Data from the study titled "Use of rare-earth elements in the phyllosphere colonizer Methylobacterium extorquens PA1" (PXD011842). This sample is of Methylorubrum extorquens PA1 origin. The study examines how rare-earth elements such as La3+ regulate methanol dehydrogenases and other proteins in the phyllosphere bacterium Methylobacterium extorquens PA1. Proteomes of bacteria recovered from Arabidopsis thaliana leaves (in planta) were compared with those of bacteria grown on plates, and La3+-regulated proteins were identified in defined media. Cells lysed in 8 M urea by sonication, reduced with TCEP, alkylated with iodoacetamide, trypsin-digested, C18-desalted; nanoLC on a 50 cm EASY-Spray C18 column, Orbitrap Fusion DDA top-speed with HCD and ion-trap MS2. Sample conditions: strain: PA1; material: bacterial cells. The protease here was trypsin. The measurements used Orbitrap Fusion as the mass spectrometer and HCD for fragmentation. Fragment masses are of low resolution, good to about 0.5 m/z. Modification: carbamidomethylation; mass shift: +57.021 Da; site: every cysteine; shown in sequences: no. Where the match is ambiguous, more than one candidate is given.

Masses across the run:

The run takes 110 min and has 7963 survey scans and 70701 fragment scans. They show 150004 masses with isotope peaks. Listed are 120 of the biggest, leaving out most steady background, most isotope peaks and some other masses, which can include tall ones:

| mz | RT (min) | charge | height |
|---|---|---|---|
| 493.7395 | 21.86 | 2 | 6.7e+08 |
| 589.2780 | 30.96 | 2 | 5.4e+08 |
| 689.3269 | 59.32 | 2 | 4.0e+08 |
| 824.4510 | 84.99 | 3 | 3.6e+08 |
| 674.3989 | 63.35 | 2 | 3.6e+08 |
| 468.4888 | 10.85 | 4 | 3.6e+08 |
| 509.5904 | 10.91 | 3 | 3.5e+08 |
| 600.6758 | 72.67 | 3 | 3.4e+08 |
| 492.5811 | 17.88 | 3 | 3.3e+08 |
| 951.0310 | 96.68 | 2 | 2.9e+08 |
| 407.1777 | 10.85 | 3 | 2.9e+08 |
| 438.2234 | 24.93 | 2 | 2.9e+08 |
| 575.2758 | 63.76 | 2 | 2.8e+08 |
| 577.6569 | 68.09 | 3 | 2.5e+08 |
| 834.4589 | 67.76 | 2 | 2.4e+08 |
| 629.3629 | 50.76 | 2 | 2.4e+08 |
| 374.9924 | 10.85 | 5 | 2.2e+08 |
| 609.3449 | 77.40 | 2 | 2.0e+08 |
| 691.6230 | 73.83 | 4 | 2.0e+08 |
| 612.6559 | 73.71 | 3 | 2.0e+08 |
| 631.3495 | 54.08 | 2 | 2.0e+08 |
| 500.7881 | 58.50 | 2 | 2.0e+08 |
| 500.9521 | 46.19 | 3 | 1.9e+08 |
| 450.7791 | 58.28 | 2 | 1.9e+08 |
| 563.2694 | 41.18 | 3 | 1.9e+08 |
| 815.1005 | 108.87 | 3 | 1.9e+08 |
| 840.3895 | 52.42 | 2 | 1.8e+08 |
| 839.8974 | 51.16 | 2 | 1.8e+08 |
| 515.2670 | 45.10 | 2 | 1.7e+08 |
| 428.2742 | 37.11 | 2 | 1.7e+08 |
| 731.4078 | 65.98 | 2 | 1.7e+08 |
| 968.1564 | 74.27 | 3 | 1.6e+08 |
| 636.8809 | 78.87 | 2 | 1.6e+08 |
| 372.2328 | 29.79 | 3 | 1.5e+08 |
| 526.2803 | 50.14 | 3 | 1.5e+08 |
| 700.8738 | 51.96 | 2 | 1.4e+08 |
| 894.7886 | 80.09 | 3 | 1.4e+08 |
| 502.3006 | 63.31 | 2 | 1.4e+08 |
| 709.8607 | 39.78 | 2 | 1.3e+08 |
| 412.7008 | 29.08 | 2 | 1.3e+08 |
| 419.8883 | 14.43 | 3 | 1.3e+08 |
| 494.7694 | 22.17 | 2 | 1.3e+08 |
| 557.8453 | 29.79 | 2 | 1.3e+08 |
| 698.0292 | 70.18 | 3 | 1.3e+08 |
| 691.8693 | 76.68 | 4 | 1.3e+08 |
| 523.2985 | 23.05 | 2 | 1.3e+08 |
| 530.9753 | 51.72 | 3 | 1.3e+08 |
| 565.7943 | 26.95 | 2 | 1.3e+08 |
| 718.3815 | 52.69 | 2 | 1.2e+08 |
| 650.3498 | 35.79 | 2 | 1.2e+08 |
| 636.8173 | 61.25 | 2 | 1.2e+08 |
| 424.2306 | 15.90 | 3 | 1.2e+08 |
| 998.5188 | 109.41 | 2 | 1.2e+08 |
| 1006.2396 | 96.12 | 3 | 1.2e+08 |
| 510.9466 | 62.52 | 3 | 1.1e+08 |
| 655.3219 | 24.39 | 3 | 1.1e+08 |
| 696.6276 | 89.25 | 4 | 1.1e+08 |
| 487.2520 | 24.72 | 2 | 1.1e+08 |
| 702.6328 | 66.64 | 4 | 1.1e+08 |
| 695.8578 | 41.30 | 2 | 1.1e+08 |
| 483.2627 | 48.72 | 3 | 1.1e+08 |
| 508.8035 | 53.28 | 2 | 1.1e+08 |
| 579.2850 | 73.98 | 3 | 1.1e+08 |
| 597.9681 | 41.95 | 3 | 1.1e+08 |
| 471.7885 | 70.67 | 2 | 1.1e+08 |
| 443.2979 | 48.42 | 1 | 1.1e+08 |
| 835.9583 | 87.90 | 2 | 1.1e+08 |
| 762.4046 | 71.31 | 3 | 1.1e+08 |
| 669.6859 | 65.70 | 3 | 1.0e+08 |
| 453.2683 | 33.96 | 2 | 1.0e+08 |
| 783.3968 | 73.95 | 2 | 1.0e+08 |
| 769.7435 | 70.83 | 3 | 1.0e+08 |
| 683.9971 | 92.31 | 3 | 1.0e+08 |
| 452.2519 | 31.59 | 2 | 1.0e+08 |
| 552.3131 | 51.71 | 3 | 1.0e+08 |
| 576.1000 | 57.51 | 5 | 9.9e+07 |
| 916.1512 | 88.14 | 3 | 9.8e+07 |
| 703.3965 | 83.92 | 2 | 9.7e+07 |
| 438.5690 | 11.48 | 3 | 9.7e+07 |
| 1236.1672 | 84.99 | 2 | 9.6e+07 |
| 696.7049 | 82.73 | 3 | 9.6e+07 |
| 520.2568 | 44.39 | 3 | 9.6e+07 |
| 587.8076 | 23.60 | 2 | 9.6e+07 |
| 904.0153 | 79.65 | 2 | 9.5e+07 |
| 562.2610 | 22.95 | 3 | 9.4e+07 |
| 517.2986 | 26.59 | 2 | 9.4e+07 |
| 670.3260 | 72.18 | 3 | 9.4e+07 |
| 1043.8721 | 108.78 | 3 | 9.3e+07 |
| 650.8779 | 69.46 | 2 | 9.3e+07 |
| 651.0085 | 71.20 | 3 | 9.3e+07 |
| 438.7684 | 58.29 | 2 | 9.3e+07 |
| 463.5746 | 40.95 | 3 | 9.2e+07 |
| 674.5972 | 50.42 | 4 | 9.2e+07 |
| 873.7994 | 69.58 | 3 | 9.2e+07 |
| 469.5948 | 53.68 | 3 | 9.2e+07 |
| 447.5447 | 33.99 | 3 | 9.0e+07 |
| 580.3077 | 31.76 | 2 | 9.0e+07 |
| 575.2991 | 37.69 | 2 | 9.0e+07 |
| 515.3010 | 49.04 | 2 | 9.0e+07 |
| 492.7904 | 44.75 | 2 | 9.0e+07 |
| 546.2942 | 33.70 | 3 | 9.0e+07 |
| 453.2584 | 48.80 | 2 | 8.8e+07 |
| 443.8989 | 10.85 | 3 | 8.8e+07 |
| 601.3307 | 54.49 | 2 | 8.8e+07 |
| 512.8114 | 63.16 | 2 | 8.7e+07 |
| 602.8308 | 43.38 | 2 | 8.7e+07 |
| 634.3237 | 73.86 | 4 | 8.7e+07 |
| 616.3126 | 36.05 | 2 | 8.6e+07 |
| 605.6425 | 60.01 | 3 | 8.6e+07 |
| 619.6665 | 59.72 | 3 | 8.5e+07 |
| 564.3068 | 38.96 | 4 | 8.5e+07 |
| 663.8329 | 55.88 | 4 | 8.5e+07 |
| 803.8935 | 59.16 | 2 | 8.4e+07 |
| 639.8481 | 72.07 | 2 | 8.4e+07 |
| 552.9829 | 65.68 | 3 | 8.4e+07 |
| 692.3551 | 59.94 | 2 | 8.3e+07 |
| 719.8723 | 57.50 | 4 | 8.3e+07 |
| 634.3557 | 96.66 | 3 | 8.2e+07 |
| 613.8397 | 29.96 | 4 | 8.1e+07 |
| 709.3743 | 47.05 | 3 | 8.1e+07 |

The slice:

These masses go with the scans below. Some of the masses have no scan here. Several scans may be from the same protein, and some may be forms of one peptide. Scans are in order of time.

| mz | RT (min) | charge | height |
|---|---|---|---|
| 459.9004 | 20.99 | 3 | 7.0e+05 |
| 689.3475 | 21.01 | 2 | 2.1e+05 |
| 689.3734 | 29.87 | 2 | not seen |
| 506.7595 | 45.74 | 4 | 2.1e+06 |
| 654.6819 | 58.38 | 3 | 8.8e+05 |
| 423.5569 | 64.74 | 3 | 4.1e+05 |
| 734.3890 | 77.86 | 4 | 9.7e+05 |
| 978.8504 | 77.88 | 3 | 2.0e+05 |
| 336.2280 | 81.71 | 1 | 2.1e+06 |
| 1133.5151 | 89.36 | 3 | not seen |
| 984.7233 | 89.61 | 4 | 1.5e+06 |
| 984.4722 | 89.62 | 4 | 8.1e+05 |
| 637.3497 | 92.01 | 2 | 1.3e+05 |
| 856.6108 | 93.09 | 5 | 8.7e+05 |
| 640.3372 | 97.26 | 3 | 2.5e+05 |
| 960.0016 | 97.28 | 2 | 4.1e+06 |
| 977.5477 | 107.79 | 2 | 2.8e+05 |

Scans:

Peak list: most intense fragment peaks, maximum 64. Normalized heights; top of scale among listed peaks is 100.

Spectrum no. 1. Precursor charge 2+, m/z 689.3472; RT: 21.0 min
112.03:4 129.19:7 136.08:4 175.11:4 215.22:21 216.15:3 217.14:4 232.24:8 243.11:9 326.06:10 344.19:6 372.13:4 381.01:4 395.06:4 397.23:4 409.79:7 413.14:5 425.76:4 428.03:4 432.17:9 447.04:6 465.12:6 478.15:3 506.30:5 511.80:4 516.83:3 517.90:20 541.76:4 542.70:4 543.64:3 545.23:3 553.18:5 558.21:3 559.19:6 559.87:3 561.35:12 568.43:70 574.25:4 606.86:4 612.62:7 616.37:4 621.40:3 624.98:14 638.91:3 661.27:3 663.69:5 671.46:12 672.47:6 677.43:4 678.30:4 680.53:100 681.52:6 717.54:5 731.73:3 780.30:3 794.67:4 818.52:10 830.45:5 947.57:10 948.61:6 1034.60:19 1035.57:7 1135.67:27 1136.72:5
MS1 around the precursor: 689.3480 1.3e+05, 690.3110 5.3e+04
Annotation:
y1 +R 175.11
y2 +G 232.24
y4 +SL 432.17
y5 +E 561.35
y7 +EK 818.52
y8 +E 947.57
y9 +S 1034.60
y9++ 517.90
y10 +T 1135.67
y10++ 568.43
y11++ +I 624.98
b2 +EI 243.11
b3 +T 344.19
a2 or y2-NH3 215.22
y6-H2O or b6-H2O 671.46
prec-H2O++ 680.53
y8 13C 948.61
y9 13C 1035.57
y10 13C 1136.72
Sequence: EITSEEKESLGR
Reliability: high

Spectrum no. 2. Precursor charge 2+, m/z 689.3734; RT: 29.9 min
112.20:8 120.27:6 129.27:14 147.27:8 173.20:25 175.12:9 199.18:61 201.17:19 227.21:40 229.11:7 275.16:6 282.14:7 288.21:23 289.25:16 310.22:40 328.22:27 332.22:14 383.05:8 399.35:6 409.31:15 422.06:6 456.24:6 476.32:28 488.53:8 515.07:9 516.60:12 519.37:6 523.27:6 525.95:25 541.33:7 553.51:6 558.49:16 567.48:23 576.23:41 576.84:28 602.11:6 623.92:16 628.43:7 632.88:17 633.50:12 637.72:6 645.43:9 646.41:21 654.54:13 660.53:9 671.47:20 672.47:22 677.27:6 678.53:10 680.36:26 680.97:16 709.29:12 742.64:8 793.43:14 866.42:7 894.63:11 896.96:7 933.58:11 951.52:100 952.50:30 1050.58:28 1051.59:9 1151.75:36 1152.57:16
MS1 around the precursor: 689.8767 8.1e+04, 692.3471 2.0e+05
Annotation:
y1 +K 147.27
y2 +K 275.16
y3 +G 332.22
y6 +CSV 678.53
y7 +D 793.43
y8 +T 894.63
y9 +G 951.52
y9++ 476.32
y10 +V 1050.58
y10++ 525.95
y11 +T 1151.75
y11++ 576.23
y12++ +L 632.88
b2 +LL 227.21
b3 +T 328.22
b3-H2O 310.22
b4-H2O 409.31
a2 199.18
a4 399.35
a5 456.24
a7 672.47
b6-H2O or y11-H2O++ 567.48
prec-H2O++ 680.36
y9 13C 952.50
y10 13C 1051.59
y11 13C 1152.57
Sequence: LLTVGTDCSVGKK
Reliability: high

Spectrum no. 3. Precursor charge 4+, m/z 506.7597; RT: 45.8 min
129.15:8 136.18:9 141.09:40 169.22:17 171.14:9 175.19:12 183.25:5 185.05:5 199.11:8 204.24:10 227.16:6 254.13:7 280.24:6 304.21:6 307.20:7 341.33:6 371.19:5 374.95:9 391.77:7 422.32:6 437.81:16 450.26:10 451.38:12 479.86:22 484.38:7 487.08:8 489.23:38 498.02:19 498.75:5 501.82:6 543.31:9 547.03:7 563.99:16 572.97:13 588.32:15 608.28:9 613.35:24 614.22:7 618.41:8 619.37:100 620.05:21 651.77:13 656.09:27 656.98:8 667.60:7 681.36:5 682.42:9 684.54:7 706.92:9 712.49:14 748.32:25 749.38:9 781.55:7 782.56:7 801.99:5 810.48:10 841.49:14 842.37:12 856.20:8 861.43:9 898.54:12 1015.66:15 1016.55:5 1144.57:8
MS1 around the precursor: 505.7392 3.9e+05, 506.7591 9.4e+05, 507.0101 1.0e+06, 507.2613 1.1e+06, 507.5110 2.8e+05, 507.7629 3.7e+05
Annotation:
y1 +R 175.19
y2 +E 304.21
y3 +F 451.38
y4 +H 588.32
y5 +C 748.32
y5++ 374.95
y6 +I 861.43
y7++ +P 479.86
y8 +G 1015.66
y9 +E 1144.57
y9++ 572.97
y13++ 801.99
y15+++ +PR 619.37
y16+++ +P 651.77
b2 +AP 169.22
b4 +PR 422.32
b6 +PV 618.41
b7 +Y 781.55
y9-H2O++ 563.99
a2 141.09
Y immonium 136.18
y5 13C 749.38
y8 13C 1016.55
Sequence: APPRPVYVEGPICHFER
Reliability: high

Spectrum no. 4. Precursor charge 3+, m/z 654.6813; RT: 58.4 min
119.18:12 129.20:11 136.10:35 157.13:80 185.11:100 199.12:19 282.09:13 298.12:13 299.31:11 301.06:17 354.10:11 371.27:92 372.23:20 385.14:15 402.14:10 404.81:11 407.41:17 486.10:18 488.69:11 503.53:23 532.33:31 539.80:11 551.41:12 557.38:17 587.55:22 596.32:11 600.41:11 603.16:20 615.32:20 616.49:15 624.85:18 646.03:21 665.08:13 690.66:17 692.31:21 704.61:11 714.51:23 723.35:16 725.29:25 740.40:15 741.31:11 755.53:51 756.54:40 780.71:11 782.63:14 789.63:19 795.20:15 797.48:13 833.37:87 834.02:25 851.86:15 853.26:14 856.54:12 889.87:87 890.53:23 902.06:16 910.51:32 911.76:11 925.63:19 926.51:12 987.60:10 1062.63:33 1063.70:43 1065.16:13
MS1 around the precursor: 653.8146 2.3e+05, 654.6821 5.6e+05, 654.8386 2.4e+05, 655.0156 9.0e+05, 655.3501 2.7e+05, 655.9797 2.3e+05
Annotation:
y3 +PVR 371.27
y7 755.53
y9 +GL 925.63
y10 +H 1062.63
y12++ +SV 624.85
y14++ +AE 725.29
y15++ +E 789.63
y16++ +S 833.37
y17++ +L 889.87
b2 +AL 185.11
b3 +L 298.12
b4 +S 385.14
b7 +EAE 714.51
a2 or y1-H2O 157.13
y5 or y17-H2O+++ 587.55
y3 13C 372.23
y9 13C 926.51
Sequence: ALLSEAESVHGLPATDPVR
Reliability: high

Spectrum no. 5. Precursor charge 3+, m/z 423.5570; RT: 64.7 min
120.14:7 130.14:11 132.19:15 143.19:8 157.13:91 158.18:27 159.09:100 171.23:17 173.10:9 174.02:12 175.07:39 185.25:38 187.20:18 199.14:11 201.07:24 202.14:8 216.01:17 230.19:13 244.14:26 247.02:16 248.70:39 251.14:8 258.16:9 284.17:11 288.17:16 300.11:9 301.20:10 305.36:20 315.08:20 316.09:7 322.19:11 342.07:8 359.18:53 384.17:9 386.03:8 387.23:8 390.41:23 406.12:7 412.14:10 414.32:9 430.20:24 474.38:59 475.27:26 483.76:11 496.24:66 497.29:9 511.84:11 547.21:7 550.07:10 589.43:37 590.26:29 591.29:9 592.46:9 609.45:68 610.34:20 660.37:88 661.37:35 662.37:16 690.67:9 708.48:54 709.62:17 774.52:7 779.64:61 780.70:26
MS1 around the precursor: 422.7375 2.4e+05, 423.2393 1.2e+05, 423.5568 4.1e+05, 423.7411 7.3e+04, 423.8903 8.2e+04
Annotation:
y1 +R 175.07
y2 +I 288.17
y3 +A 359.18
y4 +H 496.24
y4++ 248.70
y5 +L 609.45
y5++ 305.36
y6 +V 708.48
y7 +A 779.64
y7++ 390.41
y9++ +GW 511.84
b2 +MD 247.02
b6 660.37
b7++ +L 387.23
y1-H2O 157.13
W immonium 159.09
y4 13C 497.29
y5 13C 610.34
b6 13C 661.37
y6 13C 709.62
y7 13C 780.70
Sequence: MDGWAVLHAIR
Reliability: high

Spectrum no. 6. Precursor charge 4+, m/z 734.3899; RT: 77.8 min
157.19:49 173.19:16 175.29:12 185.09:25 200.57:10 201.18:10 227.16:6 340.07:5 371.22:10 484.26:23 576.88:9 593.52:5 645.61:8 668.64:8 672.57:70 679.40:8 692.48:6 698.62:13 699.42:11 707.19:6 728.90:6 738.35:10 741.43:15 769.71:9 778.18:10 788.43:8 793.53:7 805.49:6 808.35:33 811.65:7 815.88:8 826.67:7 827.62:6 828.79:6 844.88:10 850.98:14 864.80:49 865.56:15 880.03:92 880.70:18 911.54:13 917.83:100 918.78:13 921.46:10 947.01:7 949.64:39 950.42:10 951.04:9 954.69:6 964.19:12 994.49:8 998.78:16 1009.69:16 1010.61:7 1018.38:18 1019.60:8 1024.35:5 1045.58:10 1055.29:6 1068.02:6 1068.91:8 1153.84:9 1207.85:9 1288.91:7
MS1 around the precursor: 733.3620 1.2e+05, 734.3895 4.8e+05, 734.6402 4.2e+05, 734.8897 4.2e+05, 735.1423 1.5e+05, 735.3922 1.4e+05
Annotation:
y1 +R 175.29
y12++ 672.57
y15++ +ATD 815.88
y16++ +P 864.80
y16+++ 576.88
y17++ +L 921.46
y18++ +G 949.64
y19++ +H 1018.38
y21+++ +SV 741.43
y24+++ +EAE 850.98
y25+++ +S 880.03
y26+++ +L 917.83
b2 +AL 185.09
b17++ 844.88
y3-H2O 371.22
y4-H2O 484.26
a2 or y1-H2O 157.19
Sequence: ALLSEAESVHGLPATDPVRFGVEGIVDR
Reliability: high

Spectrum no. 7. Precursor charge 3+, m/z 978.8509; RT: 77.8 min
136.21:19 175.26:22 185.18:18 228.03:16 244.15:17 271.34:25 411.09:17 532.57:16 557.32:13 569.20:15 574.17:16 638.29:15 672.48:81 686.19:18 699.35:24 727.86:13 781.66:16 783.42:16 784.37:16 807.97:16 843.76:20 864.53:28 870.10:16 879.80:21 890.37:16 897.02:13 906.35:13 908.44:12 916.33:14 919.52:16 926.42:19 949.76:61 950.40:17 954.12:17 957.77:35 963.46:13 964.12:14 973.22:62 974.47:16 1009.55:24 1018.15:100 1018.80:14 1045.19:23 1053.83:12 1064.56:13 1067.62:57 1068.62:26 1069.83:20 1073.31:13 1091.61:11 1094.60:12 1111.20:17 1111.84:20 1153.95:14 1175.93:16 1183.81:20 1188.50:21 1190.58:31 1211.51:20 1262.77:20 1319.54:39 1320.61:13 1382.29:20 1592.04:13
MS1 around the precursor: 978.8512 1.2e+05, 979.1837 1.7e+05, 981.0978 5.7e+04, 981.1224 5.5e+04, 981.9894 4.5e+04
Same neutral mass as scan 6, at another charge and at about the same time. The peaks in common include scan 6's b2, y1, y12++, y16++, y18++ and y19++.
Annotation:
y1 +R 175.26
y12++ 672.48
y16++ 864.53
y18++ +GL 949.76
y19++ +H 1018.15
y20++ +V 1067.62
y21++ +S 1111.20
y22++ +E 1175.93
y23++ +A 1211.51
y25++ +SE 1319.54
b2 +AL 185.18
b11 1094.60
b23++ 1188.50
y9-NH3 974.47
b8-H2O 783.42
b19-H2O++ 963.46
a6 557.32
Sequence: ALLSEAESVHGLPATDPVRFGVEGIVDR
Reliability: high

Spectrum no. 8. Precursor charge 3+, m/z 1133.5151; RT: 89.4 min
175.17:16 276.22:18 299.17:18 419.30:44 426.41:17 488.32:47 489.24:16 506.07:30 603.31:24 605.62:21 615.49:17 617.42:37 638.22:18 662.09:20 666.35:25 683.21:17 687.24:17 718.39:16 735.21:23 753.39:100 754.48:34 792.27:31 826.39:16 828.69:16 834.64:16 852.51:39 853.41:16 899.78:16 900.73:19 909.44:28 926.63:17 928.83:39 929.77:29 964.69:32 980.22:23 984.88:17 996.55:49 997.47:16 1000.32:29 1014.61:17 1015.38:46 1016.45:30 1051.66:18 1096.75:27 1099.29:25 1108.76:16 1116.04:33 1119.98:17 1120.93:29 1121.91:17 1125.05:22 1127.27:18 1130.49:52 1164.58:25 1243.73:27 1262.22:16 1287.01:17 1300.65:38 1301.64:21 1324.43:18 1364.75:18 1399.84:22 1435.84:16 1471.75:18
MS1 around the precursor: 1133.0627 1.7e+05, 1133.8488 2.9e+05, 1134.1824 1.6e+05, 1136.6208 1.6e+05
Annotation:
y1 +R 175.17
y3 +PF 419.30
y4 +S 506.07
y5 +C 666.35
y6 +S 753.39
y7 +V 852.51
y8 +Y 1015.38
y9 +D 1130.49
y10 +L 1243.73
y11 +G 1300.65
y12 +V 1399.84
b10 996.55
b12 +PA 1164.58
b14 +SI 1364.75
b14++ 683.21
b15 +A 1435.84
b15++ 718.39
b16++ +F 792.27
b19++ +CQE 1000.32
y4-H2O 488.32
y4-H2O 13C 489.24
y6 13C 754.48
y7 13C 853.41
b10 13C 997.47
y8 13C 1016.45
y11 13C 1301.64
Sequence: LGICGEHGGDPASIAFCQEVGLDYVSCSPFR
Reliability: high

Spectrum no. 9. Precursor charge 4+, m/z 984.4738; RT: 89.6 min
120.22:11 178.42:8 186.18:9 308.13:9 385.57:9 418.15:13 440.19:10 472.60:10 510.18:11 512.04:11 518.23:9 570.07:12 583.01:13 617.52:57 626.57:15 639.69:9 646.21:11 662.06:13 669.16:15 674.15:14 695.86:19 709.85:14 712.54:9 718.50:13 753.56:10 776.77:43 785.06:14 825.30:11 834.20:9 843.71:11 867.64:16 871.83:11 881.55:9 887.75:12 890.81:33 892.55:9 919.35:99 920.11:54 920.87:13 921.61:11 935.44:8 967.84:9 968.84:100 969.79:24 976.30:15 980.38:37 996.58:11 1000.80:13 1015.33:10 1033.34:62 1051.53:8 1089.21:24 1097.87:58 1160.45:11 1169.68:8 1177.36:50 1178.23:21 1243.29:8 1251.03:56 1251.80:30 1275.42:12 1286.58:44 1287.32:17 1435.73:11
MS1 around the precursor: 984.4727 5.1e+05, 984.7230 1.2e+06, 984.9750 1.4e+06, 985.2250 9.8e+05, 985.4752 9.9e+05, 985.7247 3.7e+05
Relative to scan 8, the neutral mass is about 536.34 Da heavier. Recurring here: scan 8's b10, b15, b15++ and b19++.
Annotation:
y13++ 776.77
y15++ +LD 890.81
y16++ +G 919.35
y17++ +V 968.84
y18++ +E 1033.34
y20++ +CQ 1177.36
y21++ +F 1251.03
y22++ +A 1286.58
b10 996.58
b12++ +PA 583.01
b13++ +S 626.57
b15 +IA 1435.73
b15++ 718.50
b17++ +FC 871.83
b19++ +QE 1000.80
y14++ or y21+++ 834.20
F immonium 120.22
Sequence: LGICGEHGGDPASIAFCQEVGLDYVSCSPFRVPIAR
Reliability: fairly high

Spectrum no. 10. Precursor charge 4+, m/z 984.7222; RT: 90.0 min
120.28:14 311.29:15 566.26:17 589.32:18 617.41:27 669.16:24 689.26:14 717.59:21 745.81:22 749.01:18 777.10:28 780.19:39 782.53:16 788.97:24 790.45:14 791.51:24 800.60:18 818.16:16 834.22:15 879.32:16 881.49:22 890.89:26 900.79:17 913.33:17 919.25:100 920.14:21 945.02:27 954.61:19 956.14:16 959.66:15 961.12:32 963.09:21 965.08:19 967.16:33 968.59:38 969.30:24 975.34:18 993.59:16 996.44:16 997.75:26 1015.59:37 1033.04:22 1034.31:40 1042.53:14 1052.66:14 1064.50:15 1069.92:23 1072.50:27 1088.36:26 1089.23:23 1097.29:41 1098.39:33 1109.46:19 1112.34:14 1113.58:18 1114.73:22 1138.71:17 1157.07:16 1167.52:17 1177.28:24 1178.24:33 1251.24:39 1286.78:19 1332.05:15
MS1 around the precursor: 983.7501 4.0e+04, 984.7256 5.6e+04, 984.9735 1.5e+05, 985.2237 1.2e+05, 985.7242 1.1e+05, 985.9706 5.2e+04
Annotation:
y9 1042.53
y16++ 919.25
y17++ +V 968.59
y18++ +E 1033.04
y18+++ 689.26
y21++ +FCQ[Deamidated] 1251.24
y22++ +A 1286.78
b9 881.49
b10 +D 996.44
F immonium 120.28
Sequence: LGICGEHGGDPASIAFCQ[Deamidated]EVGLDYVSCSPFRVPIAR
Reliability: very low
Other possibilities: LGICGEHGGDPASIAFCQEVGLDYVSCSPFRVPIAR isolated at M+1 (very low)

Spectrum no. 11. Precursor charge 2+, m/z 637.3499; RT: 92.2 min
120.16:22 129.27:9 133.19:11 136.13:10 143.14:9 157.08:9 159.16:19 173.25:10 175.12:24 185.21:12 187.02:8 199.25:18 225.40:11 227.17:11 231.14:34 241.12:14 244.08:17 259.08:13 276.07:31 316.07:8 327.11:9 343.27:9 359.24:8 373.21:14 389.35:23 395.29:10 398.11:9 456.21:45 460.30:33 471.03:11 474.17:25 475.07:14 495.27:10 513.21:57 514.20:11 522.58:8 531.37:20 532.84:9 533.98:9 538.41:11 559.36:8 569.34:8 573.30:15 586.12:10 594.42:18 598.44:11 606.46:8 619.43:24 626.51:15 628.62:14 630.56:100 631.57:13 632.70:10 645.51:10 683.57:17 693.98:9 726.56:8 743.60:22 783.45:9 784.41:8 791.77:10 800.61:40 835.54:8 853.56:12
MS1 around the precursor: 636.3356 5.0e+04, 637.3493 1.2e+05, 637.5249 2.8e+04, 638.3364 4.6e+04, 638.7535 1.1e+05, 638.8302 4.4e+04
Annotation:
y1 +R 175.12
y2 +T 276.07
y3 +I 389.35
y4 +A 460.30
y5 +L 573.30
y6 +G 630.56
y7 +L 743.60
y8 +G 800.61
b2 +[Gln->pyro-Glu]-QF 259.08
b4 +GG 373.21
b5 +T 474.17
b6 +G 531.37
y1-H2O 157.08
b2-H2O 241.12
b5-H2O 456.21
b6-H2O 513.21
a2 231.14
b3 or y6++ 316.07
prec-H2O++ 628.62
F immonium 120.16
y6 13C 631.57
Sequence: [Gln->pyro-Glu]-QFGGTGLGLAITR
Reliability: high

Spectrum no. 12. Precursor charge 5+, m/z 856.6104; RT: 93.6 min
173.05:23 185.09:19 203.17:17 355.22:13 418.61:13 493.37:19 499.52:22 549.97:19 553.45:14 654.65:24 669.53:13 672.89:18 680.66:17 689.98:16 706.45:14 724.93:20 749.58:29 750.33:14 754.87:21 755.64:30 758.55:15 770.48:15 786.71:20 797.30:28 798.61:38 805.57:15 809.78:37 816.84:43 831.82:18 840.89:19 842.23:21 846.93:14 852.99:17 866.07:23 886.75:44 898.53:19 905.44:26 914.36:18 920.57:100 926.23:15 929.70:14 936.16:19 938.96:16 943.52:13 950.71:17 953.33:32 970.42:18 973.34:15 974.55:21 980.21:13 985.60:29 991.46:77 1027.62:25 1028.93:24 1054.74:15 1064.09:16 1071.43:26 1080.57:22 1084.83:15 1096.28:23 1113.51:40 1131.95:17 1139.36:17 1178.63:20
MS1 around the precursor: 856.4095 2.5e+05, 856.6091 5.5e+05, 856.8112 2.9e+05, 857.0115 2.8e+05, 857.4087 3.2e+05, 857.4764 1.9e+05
Annotation: nothing assigned
Sequence: not identified

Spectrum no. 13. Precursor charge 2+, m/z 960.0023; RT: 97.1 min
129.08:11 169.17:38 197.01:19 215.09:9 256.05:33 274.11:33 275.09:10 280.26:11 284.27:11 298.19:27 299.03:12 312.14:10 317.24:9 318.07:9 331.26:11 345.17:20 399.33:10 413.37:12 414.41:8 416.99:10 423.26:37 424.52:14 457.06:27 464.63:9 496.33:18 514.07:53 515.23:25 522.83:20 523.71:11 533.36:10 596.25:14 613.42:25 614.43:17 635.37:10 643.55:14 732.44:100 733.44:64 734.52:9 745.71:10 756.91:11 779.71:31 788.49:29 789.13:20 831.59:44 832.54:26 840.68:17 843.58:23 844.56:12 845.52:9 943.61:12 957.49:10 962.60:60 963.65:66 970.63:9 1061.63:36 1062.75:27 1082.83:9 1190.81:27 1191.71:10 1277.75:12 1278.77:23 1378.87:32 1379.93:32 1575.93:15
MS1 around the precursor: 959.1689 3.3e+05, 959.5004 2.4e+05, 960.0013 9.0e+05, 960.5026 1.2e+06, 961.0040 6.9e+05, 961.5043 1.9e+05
Annotation:
y3 +FTR 423.26
y5 +LV 635.37
y6 +P 732.44
y7 +V 831.59
y8 +M 962.60
y9 +V 1061.63
y10 +E 1190.81
y11 +S 1277.75
y12 +T 1378.87
b3 +DTG 274.11
b4 +A 345.17
b10 957.49
b3-H2O 256.05
a4 317.24
y7 13C 832.54
y9 13C 1062.75
y10 13C 1191.71
y12 13C 1379.93
Sequence: DTGAPVTSEVMVPLVFTR
Reliability: high

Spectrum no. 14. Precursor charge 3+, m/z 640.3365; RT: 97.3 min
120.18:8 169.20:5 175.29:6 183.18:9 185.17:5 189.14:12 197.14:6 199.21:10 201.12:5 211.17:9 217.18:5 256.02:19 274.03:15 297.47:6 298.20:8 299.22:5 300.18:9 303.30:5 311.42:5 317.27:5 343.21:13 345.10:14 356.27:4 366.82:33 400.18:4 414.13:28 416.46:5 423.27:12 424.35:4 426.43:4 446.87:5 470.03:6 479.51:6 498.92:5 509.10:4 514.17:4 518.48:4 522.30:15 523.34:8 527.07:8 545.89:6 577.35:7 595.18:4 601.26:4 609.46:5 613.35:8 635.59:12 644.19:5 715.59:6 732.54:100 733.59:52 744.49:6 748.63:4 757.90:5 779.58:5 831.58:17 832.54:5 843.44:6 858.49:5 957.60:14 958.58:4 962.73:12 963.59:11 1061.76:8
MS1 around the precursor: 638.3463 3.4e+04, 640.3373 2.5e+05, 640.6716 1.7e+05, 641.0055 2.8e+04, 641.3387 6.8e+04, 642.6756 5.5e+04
Same neutral mass as scan 13, in a different charge state and at about the same time. Recurring here: that scan's b4, b10, y3, y5, y6, y7, y8 and y9.
Annotation:
y1 +R 175.29
y3 +FT 423.27
y4 +V 522.30
y5 +L 635.59
y6 +P 732.54
y6++ 366.82
y7 +V 831.58
y8 +M 962.73
y9 +V 1061.76
b2 +DT 217.18
b3 +G 274.03
b4 +A 345.10
b9 858.49
b10 +V 957.60
b10++ 479.51
b2-H2O 199.21
a2 189.14
F immonium 120.18
y6 13C 733.59
y7 13C 832.54
b10 13C 958.58
Sequence: DTGAPVTSEVMVPLVFTR
Reliability: high

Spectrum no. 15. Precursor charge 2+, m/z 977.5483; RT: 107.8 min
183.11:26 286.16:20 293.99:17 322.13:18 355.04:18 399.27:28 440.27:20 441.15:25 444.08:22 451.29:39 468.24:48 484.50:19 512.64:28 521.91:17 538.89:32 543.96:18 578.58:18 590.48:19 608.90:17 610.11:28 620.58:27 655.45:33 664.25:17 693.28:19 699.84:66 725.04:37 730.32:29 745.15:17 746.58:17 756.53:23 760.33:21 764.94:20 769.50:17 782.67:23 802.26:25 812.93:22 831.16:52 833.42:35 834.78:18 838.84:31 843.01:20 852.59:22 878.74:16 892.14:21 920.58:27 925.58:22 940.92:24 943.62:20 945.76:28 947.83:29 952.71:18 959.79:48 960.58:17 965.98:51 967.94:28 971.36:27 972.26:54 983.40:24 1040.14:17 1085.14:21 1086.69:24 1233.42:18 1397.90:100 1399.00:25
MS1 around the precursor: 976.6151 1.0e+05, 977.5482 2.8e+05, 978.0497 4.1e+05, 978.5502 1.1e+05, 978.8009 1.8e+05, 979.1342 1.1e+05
Annotation: nothing assigned
Sequence: none found

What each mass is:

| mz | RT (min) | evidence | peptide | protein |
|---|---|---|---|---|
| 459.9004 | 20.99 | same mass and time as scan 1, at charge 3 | EITSEEKESLGR | histidine kinase (A0A1S1P8C4) |
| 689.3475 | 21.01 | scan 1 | EITSEEKESLGR | histidine kinase (A0A1S1P8C4) |
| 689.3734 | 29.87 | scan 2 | LLTVGTDCSVGKK | EBNA-1 nuclear protein (A0A2N9AR03) |
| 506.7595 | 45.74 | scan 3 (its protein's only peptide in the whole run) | APPRPVYVEGPICHFER | Uncharacterized protein (A0A1S1P697) (rests on one peptide) |
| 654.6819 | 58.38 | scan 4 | ALLSEAESVHGLPATDPVR | EBNA-1 nuclear protein (A0A2N9AR03) |
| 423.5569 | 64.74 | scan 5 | MDGWAVLHAIR | histidine kinase (A0A1S1P8C4) |
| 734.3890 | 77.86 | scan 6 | ALLSEAESVHGLPATDPVRFGVEGIVDR | EBNA-1 nuclear protein (A0A2N9AR03) |
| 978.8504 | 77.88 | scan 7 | ALLSEAESVHGLPATDPVRFGVEGIVDR | EBNA-1 nuclear protein (A0A2N9AR03) |
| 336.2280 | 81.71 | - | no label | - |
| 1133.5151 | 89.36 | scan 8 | LGICGEHGGDPASIAFCQEVGLDYVSCSPFR | ppdK |
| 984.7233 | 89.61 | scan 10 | LGICGEHGGDPASIAFCQ[Deamidated]EVGLDYVSCSPFRVPIAR (only a guess) | ppdK, if the peptide is right |
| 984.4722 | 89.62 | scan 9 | LGICGEHGGDPASIAFCQEVGLDYVSCSPFRVPIAR | ppdK |
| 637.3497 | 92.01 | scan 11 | [Gln->pyro-Glu]-QFGGTGLGLAITR | histidine kinase (A0A1S1P8C4) |
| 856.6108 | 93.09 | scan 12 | no label | - |
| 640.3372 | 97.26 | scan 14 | DTGAPVTSEVMVPLVFTR | ppdK |
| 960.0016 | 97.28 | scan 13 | DTGAPVTSEVMVPLVFTR | ppdK |
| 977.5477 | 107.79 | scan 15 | no label | - |

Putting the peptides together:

- Scans 1, 5 and 11: 3 peptides of histidine kinase (BK022_05370, A0A1S1P8C4, Methylorubrum extorquens). These scans cover residues 474-486, 600-610 and 747-758 of its 803 residues.
- Scans 2, 4, 6 and 7: 3 peptides of EBNA-1 nuclear protein (TK0001_3127, A0A2N9AR03, Methylorubrum extorquens). These scans cover residues 142-154 and 302-329 of its 336 residues.
- Scans 8, 9, 13 and 14: 3 peptides of Pyruvate, phosphate dikinase (ppdK, A0A1P8QT29, Methylorubrum extorquens). These scans cover residues 707-724 and 841-876 of its 888 residues. Scan 10 may belong here too.